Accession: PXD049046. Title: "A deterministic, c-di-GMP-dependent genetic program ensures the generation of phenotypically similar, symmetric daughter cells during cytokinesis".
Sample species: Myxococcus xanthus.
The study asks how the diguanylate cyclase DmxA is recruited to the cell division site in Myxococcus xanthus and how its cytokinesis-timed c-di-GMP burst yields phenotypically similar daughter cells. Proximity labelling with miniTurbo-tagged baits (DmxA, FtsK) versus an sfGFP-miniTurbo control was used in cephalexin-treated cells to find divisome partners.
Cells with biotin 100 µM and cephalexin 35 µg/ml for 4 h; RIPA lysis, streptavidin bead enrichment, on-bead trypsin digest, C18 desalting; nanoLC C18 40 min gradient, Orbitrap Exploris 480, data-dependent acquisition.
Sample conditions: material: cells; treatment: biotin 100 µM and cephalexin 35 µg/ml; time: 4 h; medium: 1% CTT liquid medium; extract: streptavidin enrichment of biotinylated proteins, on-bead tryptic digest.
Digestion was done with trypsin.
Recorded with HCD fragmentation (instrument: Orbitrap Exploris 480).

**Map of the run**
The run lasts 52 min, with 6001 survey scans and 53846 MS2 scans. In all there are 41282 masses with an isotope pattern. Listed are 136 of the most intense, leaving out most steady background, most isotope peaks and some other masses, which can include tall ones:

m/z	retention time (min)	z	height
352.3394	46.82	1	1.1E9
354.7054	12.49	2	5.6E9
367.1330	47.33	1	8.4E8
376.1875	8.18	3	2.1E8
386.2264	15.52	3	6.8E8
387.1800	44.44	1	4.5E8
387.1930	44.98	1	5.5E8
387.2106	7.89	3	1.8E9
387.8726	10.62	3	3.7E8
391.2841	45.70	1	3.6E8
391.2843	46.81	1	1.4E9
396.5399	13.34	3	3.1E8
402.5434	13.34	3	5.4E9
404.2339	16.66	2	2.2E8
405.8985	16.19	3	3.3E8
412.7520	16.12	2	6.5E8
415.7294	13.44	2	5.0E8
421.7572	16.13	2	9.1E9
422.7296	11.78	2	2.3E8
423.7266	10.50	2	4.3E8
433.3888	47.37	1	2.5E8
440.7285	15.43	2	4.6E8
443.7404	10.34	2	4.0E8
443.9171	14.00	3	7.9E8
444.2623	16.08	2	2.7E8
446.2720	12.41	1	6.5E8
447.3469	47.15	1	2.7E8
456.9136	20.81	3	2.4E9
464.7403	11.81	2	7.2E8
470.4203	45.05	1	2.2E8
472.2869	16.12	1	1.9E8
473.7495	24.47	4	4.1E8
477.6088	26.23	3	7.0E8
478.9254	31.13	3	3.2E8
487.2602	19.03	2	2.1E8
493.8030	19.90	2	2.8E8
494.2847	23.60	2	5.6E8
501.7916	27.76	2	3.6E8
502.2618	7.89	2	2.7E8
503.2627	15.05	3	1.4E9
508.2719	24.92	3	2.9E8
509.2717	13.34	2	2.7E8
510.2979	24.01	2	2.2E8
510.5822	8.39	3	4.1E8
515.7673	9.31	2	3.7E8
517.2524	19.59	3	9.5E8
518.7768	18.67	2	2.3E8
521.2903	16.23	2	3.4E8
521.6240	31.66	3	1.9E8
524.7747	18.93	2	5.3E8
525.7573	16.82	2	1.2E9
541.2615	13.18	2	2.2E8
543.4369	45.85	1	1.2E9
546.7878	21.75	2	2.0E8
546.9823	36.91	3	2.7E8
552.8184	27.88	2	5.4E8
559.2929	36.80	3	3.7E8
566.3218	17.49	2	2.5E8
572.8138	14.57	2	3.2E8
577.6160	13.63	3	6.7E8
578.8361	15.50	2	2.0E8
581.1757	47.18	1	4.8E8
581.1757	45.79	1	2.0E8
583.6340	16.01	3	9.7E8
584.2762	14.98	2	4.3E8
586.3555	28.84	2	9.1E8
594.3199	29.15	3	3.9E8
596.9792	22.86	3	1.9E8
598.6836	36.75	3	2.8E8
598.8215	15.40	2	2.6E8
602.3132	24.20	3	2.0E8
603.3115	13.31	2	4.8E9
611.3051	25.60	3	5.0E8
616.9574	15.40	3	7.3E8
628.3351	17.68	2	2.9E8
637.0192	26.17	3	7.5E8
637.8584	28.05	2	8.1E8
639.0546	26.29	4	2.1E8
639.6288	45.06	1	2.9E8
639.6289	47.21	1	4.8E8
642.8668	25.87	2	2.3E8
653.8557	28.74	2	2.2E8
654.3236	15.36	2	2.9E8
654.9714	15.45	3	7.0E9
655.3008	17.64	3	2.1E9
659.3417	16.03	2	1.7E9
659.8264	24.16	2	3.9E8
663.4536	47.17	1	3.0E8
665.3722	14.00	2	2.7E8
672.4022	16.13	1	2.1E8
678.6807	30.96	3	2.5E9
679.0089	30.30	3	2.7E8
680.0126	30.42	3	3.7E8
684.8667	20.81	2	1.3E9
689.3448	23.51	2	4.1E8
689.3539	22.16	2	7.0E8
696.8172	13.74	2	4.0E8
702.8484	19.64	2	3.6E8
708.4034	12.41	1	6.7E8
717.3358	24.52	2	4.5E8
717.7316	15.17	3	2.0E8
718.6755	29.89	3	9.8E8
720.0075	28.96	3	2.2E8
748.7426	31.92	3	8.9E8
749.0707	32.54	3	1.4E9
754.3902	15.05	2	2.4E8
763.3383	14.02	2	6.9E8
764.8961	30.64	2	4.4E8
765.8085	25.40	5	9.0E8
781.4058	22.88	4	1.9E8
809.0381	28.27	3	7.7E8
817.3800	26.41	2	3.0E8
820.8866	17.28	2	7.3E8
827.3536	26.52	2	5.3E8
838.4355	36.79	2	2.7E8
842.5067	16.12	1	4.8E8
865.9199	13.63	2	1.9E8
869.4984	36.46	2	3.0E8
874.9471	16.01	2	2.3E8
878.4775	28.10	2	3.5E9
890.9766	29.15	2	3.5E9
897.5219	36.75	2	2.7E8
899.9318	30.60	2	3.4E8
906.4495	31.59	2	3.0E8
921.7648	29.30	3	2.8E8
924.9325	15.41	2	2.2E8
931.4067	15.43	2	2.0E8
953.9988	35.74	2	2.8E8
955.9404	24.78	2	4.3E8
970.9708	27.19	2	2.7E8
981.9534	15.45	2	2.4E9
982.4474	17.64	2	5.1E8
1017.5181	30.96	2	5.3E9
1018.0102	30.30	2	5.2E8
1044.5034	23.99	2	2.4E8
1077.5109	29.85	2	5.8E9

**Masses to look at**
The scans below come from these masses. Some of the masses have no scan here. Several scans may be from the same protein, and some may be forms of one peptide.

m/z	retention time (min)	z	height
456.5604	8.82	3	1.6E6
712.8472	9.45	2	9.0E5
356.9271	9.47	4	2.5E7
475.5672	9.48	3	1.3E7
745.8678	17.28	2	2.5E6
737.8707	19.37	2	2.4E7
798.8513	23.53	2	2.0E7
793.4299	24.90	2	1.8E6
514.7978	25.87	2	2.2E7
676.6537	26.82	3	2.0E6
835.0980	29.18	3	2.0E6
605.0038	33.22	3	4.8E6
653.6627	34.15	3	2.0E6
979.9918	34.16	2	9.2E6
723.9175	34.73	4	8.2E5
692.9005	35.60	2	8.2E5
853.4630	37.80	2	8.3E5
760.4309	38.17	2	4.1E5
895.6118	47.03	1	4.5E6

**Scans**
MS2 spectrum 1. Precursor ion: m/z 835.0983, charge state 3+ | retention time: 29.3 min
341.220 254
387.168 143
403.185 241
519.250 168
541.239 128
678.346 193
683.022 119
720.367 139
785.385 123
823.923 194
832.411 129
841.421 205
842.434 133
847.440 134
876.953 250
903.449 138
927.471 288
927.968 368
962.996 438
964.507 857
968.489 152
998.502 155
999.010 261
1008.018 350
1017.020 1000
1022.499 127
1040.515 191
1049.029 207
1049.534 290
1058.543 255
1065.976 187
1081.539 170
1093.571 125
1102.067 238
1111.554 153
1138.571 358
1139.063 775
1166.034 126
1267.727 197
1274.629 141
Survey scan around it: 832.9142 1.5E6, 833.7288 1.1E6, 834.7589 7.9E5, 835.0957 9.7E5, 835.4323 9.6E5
Matched peaks: no ion series assigned
Sequences that fit: unknown

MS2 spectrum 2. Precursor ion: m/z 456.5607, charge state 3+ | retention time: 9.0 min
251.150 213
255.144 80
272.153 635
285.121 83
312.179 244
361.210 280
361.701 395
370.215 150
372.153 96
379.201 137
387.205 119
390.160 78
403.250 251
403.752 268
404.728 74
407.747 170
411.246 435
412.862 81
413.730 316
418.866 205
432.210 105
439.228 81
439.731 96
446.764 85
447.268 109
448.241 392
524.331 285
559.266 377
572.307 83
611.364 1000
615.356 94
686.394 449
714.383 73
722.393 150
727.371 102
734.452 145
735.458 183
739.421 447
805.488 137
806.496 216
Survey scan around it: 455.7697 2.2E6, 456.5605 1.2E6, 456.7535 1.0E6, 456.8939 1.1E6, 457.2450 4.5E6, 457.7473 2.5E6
Matched peaks:
* 272.153 = y4++
* 559.266 = y10++
* 251.150 = b2
* 418.866 = y11+++
* 379.201 = y6++
* 439.228 = b4
Sequences that fit:
* LHSTGDVDPDRR (prob. 0.60)
Protein: Phosphoenolpyruvate carboxykinase [GTP] (pckG, Q1DCV2), if the peptide is right

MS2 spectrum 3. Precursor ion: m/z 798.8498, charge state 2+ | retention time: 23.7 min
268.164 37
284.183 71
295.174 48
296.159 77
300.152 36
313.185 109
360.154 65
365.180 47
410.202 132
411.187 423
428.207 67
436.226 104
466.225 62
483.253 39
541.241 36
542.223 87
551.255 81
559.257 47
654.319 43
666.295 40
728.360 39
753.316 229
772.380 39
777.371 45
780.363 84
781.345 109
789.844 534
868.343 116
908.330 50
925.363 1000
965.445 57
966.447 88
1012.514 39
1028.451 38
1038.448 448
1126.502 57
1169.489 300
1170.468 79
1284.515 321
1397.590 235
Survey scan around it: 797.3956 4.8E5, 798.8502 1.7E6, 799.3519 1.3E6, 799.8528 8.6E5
Matched peaks:
* 925.363 = y8
* 789.844 = parent-H2O++
* 1038.448 = y9
* 411.187 = b4-NH3
* 1284.515 = y11
* 1169.489 = y10
* 1397.590 = y12
* 753.316 = y6
* 410.202 = b4-H2O
* 868.343 = y7
* 313.185 = b3
* 436.226 = y3
* 542.223 = b5-NH3
* 551.255 = y4
* 296.159 = b3-NH3
* 428.207 = b4
* 908.330 = y8-NH3
* 295.174 = b3-H2O
* 559.257 = b5
* 654.319 = b6-H2O
* 666.295 = y5
* 1028.451 = b10-H2O
* 541.241 = b5-H2O
Sequences that fit:
* QALDMLGDSDDFNR (prob. 0.99)
Protein: Phosphoenolpyruvate carboxykinase [GTP] (pckG, Q1DCV2)

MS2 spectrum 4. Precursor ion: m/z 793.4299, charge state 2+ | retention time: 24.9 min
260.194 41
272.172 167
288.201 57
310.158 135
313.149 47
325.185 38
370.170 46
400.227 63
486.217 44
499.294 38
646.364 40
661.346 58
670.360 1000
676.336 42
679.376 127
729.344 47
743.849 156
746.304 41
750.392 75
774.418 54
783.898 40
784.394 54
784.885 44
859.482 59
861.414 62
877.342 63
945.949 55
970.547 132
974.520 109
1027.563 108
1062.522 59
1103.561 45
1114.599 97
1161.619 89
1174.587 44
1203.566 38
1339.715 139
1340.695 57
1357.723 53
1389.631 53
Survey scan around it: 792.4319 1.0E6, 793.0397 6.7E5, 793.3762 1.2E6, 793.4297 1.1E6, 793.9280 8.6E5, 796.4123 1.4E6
Matched peaks:
* 670.360 = y13++
* 272.172 = y2
* 1339.715 = y13
* 970.547 = y8
* 1027.563 = y9
* 1114.599 = y10
* 400.227 = y3
* 661.346 = y13-H2O++
* 774.418 = y6
* 313.149 = PGAS internal
* 370.170 = PGASG internal
* 646.364 = y5
* 325.185 = PVQ internal
* 499.294 = y4
Sequences that fit:
* FVPGASGPVQFVQPR (prob. 0.99)
Protein: Non-ribosomal peptide synthase MxcG (MXAN_3643, Q1D693)

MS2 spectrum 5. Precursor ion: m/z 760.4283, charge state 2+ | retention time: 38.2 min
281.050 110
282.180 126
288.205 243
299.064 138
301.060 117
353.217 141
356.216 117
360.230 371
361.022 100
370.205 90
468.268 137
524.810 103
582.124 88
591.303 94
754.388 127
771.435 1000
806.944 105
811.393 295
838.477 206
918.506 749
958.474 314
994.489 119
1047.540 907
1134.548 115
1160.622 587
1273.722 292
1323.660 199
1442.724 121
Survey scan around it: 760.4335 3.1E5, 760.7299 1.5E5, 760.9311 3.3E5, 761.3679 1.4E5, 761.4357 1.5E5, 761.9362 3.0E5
Matched peaks:
* 771.435 = y7
* 1047.540 = y9
* 918.506 = y8
* 1160.622 = y10
* 360.230 = b3
* 1273.722 = y11
* 356.216 = LLE internal
Sequences that fit:
* FVLLEFPSVELAR (prob. 0.90)
Protein: D-fructose-6-phosphate amidotransferase (BHS09_13285, A0AAE6FZ47)

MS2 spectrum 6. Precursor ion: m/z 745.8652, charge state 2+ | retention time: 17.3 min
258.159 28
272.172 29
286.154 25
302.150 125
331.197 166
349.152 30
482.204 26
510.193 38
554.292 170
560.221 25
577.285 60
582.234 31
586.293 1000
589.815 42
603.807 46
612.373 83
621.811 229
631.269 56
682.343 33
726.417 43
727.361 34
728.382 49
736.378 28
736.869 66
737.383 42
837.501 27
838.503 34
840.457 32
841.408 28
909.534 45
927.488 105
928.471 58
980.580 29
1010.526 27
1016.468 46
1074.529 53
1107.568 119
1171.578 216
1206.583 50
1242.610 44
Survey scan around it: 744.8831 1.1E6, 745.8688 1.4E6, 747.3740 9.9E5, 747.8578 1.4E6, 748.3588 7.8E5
Matched peaks:
* 586.293 = y11++
* 621.811 = y12++
* 1171.578 = y11
* 554.292 = y11-CH4SO++
* 331.197 = y3
* 302.150 = b3-H2O
* 927.488 = y9
* 612.373 = y6
* 736.869 = parent-H2O++
* 577.285 = y11-H2O++
* 1074.529 = y10
* 1242.610 = y12
* 726.417 = y7
* 589.815 = y12-CH4SO++
* 840.457 = y8
* 1010.526 = y10-CH4SO
Sequences that fit:
* FTAPM(+15.99)SNNPALSPK (prob. 0.99)
Protein: Phosphoenolpyruvate carboxykinase [GTP] (pckG, Q1DCV2)

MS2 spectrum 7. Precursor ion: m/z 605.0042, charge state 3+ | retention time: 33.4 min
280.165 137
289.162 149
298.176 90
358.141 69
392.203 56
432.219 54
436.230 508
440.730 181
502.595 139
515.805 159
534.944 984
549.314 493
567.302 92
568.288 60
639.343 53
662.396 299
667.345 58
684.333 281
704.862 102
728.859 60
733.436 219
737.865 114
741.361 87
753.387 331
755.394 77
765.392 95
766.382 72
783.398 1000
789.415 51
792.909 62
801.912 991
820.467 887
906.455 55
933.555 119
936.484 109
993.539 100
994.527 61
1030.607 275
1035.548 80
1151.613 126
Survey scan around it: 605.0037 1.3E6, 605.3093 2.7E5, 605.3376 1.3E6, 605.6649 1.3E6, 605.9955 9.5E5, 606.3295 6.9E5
Matched peaks:
* 783.398 = b8
* 820.467 = y8
* 436.230 = y4
* 549.314 = y5
* 662.396 = y6
* 684.333 = b7
* 1030.607 = y10
* 733.436 = y7
* 440.730 = b9++
* 515.805 = y10++
* 289.162 = y3
* 280.165 = PIS-H2O internal
* 1151.613 = b12
* 933.555 = y9
* 993.539 = b10
* 765.392 = b8-H2O
* 567.302 = b12-H2O++
* 298.176 = PIS internal
* 766.382 = b8-NH3
* 392.203 = b8++
* 432.219 = b9-NH3++
Sequences that fit:
* KANDPTGVPISALIFGGR (prob. 0.99)
Protein: Phosphoenolpyruvate carboxykinase [GTP] (pckG, Q1DCV2)

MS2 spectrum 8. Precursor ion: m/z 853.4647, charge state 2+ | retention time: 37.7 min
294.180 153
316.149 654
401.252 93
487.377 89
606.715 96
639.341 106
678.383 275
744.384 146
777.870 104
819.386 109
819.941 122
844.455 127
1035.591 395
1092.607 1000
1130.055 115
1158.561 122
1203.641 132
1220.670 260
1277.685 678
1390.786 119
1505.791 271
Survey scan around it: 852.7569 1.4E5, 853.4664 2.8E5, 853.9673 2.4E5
Matched peaks:
* 1092.607 = y10
* 1277.685 = y12
* 316.149 = b3
* 1035.591 = y9
* 678.383 = y6
* 1505.791 = y14
* 1220.670 = y11
* 294.180 = y2
* 744.384 = y14-H2O++
* 1203.641 = y11-NH3
* 844.455 = parent-H2O++
* 1390.786 = y13
* 639.341 = y12++
Sequences that fit:
* TVDLGQGPLFAEALFK (prob. 0.99)
Protein: Non-ribosomal peptide synthase MxcG (MXAN_3643, Q1D693)

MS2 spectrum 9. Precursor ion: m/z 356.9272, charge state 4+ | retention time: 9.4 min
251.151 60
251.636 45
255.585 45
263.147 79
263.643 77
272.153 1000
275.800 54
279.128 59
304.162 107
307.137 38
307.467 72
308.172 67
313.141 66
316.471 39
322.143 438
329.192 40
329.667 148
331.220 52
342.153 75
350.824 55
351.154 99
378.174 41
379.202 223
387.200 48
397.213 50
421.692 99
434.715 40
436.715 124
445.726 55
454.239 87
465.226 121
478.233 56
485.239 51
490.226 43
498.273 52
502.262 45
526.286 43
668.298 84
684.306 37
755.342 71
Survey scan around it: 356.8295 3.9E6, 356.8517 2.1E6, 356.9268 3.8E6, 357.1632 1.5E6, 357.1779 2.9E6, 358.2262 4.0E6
Matched peaks:
* 272.153 = y4++
* 379.202 = y6++
* 329.667 = y5++
* 436.715 = y7++
* 465.226 = y8++
* 668.298 = b7
* 263.147 = y4-H2O++
* 263.643 = y4-NH3++
* 308.172 = b3
* 251.151 = LH internal
* 478.233 = b5-H2O
* 331.220 = y2
* 490.226 = b10++
Sequences that fit:
* GLHSTGDVDPDRR (prob. 0.99)
Protein: Phosphoenolpyruvate carboxykinase [GTP] (pckG, Q1DCV2)

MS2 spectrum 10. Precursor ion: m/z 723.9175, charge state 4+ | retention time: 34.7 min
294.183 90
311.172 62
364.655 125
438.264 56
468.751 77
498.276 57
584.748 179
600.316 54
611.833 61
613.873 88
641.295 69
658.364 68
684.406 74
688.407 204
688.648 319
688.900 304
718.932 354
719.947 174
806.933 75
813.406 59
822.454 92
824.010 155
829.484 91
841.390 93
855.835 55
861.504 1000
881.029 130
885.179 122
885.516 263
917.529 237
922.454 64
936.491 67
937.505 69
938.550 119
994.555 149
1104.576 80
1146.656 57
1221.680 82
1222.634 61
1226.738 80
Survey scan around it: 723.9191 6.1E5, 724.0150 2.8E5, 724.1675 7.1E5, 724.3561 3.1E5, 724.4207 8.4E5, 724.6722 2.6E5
Matched peaks:
* 861.504 = y24+++
* 718.932 = y12++
* 885.516 = y25+++ iso1
* 917.529 = y26+++
* 688.407 = y26++++
* 824.010 = y14++
* 881.029 = y16++
* 885.179 = y25+++
* 938.550 = y17++
* 829.484 = b25+++
* 294.183 = y2
* 613.873 = y10++
* 1226.738 = y10
* 937.505 = b20-H2O++
* 311.172 = b4
Sequences that fit:
* AAPAPARPSVVDGGPLPIPQRPVLELFK (prob. 0.90)
Protein: Non-ribosomal peptide synthase MxcG (MXAN_3643, Q1D693)

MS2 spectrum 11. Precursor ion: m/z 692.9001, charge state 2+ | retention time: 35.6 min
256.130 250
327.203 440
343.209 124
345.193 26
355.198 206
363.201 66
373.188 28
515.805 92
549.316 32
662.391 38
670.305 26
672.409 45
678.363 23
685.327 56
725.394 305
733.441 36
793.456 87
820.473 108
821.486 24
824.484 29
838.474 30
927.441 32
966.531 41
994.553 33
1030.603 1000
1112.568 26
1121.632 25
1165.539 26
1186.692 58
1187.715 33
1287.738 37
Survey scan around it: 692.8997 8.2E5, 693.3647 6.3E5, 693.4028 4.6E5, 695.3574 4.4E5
Compared with scan 7, the neutral mass is about 428.21 Da lighter. The peaks in common include scan 7's y5, y6, y7, y8, y10 and y10++. Moved by the same mass: scan 7's b7 to 256.130 (b3 here), b8 to 355.198 (b4 here).
Matched peaks:
* 1030.603 = y10
* 327.203 = a4
* 256.130 = b3
* 355.198 = b4
* 820.473 = y8
* 515.805 = y10++
* 1186.692 = y12
* 662.391 = y6
* 1287.738 = y13
* 733.441 = y7
* 549.316 = y5
Sequences that fit:
* PTGVPISALIFGGR (prob. 0.99)
Protein: Phosphoenolpyruvate carboxykinase [GTP] (pckG, Q1DCV2)

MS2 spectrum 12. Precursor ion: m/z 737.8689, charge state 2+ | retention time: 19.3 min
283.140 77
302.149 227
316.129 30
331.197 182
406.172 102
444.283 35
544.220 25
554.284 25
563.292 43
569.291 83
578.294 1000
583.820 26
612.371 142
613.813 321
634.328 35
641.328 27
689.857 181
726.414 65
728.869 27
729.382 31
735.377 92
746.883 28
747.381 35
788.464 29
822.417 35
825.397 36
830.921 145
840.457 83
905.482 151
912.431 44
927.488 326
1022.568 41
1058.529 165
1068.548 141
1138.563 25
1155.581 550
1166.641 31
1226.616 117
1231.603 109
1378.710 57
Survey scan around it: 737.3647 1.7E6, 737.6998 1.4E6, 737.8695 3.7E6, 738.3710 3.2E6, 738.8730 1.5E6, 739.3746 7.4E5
Compared with scan 6, the neutral mass is about 15.99 Da lighter. Shared peaks include scan 6's y3, y6, y7, y8 and y9. Moved by the same mass, divided by the ion's charge: scan 6's y10 to 1058.529, y11 to 1155.581, y11++ to 578.294, y12 to 1226.616, y12++ to 613.813.
Matched peaks:
* 578.294 = y11++
* 1155.581 = y11
* 927.488 = y9
* 613.813 = y12++
* 302.149 = b3-H2O
* 331.197 = y3
* 1058.529 = y10
* 612.371 = y6
* 1226.616 = y12
* 840.457 = y8
* 569.291 = y11-H2O++
* 283.140 = NPA internal
* 726.414 = y7
* 444.283 = y4
* 728.869 = parent-H2O++
* 544.220 = PMSNN internal
* 1138.563 = y11-NH3
Sequences that fit:
* FTAPMSNNPALSPK (prob. 0.99)
Protein: Phosphoenolpyruvate carboxykinase [GTP] (pckG, Q1DCV2)

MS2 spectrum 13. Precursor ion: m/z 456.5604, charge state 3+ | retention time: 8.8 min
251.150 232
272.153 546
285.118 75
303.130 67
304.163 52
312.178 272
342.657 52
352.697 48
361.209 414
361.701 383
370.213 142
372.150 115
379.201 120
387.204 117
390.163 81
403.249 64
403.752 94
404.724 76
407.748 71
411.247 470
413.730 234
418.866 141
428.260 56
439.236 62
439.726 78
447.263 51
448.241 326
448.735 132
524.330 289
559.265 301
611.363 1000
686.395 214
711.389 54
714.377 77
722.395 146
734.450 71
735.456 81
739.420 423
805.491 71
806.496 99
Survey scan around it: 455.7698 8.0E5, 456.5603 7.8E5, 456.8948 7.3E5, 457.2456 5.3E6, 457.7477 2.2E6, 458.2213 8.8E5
Relative to scan 9, the neutral mass is about 57.02 Da lighter. The peaks in common include that scan's y4++ and y6++. Moved by the same mass: that scan's b3 to 251.150 (b2 here).
Matched peaks:
* 272.153 = y4++
* 559.265 = y10++
* 251.150 = b2
* 418.866 = y11+++
* 379.201 = y6++
Sequences that fit:
* LHSTGDVDPDRR (prob. 0.70)
Protein: Phosphoenolpyruvate carboxykinase [GTP] (pckG, Q1DCV2), if the peptide is right

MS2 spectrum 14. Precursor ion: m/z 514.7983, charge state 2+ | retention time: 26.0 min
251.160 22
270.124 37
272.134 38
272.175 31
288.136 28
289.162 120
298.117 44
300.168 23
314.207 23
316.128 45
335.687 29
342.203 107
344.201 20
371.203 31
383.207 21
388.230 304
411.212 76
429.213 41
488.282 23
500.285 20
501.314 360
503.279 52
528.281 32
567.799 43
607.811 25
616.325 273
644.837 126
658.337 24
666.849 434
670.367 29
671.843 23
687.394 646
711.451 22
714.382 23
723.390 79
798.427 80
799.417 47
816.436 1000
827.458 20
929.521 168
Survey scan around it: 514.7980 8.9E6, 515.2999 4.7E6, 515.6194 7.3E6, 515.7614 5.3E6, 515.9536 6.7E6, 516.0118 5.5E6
Matched peaks:
* 816.436 = y6
* 687.394 = y5
* 501.314 = y4
* 388.230 = y3
* 929.521 = y7
* 289.162 = y2
* 342.203 = b3
* 798.427 = y6-H2O
* 799.417 = y6-NH3
* 316.128 = EW internal
* 298.117 = EW-H2O internal
* 429.213 = LEW internal
* 272.134 = y2-NH3
* 528.281 = b4
* 371.203 = y3-NH3
* 670.367 = y5-NH3
* 335.687 = y5-NH3++
* 288.136 = EW-CO internal
* 314.207 = a3
* 251.160 = y4++
* 344.201 = y5++
* 500.285 = a4
Sequences that fit:
* VLEWIVNR (prob. 0.99)
Protein: Phosphoenolpyruvate carboxykinase [GTP] (pckG, Q1DCV2)

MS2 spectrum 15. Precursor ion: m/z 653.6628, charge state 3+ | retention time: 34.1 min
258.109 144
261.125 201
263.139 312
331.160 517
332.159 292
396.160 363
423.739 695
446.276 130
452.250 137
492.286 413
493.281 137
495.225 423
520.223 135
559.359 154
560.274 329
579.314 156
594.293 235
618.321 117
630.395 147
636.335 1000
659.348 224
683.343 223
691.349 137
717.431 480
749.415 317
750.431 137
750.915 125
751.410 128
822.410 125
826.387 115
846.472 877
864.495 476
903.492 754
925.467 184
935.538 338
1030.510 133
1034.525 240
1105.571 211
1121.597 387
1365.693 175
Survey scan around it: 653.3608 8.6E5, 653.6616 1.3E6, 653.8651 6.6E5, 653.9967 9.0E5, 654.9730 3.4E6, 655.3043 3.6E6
Matched peaks:
* 636.335 = y6
* 846.472 = y8
* 903.492 = y9
* 423.739 = y8++
* 495.225 = b4
* 492.286 = y4
* 396.160 = b3
* 749.415 = y7
* 263.139 = YV internal
* 332.159 = PYA internal
* 1034.525 = y10
* 594.293 = b5
* 683.343 = y13++
* 1105.571 = y11
* 261.125 = PY internal
* 1365.693 = y13
* 579.314 = y5
* 691.349 = b6
* 452.250 = y9++
* 520.223 = PYAMG internal
* 618.321 = y6-H2O
Sequences that fit:
* TMYVVPYAMGPIGSPFTK (prob. 0.99)
Protein: Phosphoenolpyruvate carboxykinase [GTP] (pckG, Q1DCV2)
Likely interfering peptide: LAGEAFSAITGLR/2 at m/z 653.36, with y5 559.359, y6 630.395, y8 864.495, y11 1121.597

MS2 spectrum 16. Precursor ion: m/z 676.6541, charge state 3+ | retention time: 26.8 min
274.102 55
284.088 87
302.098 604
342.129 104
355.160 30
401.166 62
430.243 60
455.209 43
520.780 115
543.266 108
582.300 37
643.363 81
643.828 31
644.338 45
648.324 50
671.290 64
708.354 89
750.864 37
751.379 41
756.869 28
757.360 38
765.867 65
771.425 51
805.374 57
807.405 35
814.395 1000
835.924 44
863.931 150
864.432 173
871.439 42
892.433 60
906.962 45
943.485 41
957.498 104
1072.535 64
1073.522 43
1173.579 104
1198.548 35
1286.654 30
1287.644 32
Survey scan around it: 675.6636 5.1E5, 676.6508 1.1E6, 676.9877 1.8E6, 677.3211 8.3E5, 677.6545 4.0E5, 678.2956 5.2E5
Matched peaks:
* 814.395 = y13++
* 302.098 = b3
* 864.432 = y14++ iso1
* 863.931 = y14++
* 1173.579 = y9
* 342.129 = PDE internal
* 957.498 = y7
* 708.354 = y11++
* 284.088 = b3-H2O
* 643.363 = y5
* 765.867 = y12++
* 671.290 = PDELTD internal
* 1072.535 = y8
* 401.166 = b4
* 430.243 = y3
* 274.102 = a3
* 771.425 = y6
* 455.209 = PDEL internal
* 757.360 = y12-NH3++
* 643.828 = y10++
* 1286.654 = y10
* 756.869 = y12-H2O++
Sequences that fit:
* DGEVPDELTDWQGRPWK (prob. 0.99)
Protein: Phosphoenolpyruvate carboxykinase [GTP] (pckG, Q1DCV2)

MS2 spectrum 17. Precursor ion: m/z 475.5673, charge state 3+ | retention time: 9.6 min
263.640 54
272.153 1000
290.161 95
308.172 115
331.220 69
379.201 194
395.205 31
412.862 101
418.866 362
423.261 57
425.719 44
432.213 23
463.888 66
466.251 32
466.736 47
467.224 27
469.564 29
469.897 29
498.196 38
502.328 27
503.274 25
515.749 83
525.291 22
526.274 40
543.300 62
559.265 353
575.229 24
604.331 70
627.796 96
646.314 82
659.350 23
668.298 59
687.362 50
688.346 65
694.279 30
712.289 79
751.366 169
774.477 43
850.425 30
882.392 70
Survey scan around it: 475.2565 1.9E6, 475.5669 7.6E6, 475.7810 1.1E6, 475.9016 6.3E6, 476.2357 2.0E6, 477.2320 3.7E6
The same neutral mass as scan 9, at another charge and at about the same time. The peaks in common include that scan's b3, b7, y2, y4++ and y6++.
Matched peaks:
* 272.153 = y4++
* 418.866 = y11+++
* 559.265 = y10++
* 379.201 = y6++
* 308.172 = b3
* 627.796 = y11++
* 290.161 = b3-H2O
* 515.749 = y9++
* 882.392 = b9
* 331.220 = y2
* 543.300 = y4
* 668.298 = b7
* 263.640 = y4-NH3++
* 526.274 = y4-NH3
* 395.205 = b4
* 469.897 = parent-H2O+++ iso1
* 469.564 = parent-H2O+++
* 525.291 = y4-H2O
Sequences that fit:
* GLHSTGDVDPDRR (prob. 0.99)
Protein: Phosphoenolpyruvate carboxykinase [GTP] (pckG, Q1DCV2)

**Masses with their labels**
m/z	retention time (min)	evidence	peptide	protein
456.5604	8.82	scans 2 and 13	LHSTGDVDPDRR (uncertain)	pckG, if the peptide is right
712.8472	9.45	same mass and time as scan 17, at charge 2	GLHSTGDVDPDRR	pckG
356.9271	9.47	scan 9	GLHSTGDVDPDRR	pckG
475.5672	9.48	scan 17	GLHSTGDVDPDRR	pckG
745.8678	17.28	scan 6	FTAPM(+15.99)SNNPALSPK	pckG
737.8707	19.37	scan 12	FTAPMSNNPALSPK	pckG
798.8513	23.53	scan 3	QALDMLGDSDDFNR	pckG
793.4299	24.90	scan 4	FVPGASGPVQFVQPR	Non-ribosomal peptide synthase MxcG (Q1D693)
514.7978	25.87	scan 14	VLEWIVNR	pckG
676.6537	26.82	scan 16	DGEVPDELTDWQGRPWK	pckG
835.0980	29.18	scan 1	unlabelled	-
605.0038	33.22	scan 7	KANDPTGVPISALIFGGR	pckG
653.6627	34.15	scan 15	TMYVVPYAMGPIGSPFTK	pckG
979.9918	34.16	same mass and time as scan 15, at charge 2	TMYVVPYAMGPIGSPFTK	pckG
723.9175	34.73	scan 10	AAPAPARPSVVDGGPLPIPQRPVLELFK	Non-ribosomal peptide synthase MxcG (Q1D693)
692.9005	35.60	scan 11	PTGVPISALIFGGR	pckG
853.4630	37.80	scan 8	TVDLGQGPLFAEALFK	Non-ribosomal peptide synthase MxcG (Q1D693)
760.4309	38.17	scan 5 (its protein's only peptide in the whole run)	FVLLEFPSVELAR	D-fructose-6-phosphate amidotransferase (A0AAE6FZ47) (rests on one peptide)
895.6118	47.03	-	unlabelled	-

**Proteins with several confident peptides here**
- Scans 3, 6, 7, 9, 11, 12, 14, 15, 16 and 17: 8 peptides of Phosphoenolpyruvate carboxykinase [GTP] (pckG, Q1DCV2). These scans cover residues 125-142, 166-192, 351-367, 381-411 and 510-517 of its 597 residues. Scans 2 and 13 may belong here too.
- Scans 4, 8 and 10: 3 peptides of Non-ribosomal peptide synthase MxcG (MXAN_3643, Q1D693). These scans cover residues 74-88, 119-134 and 438-465 of its 1454 residues.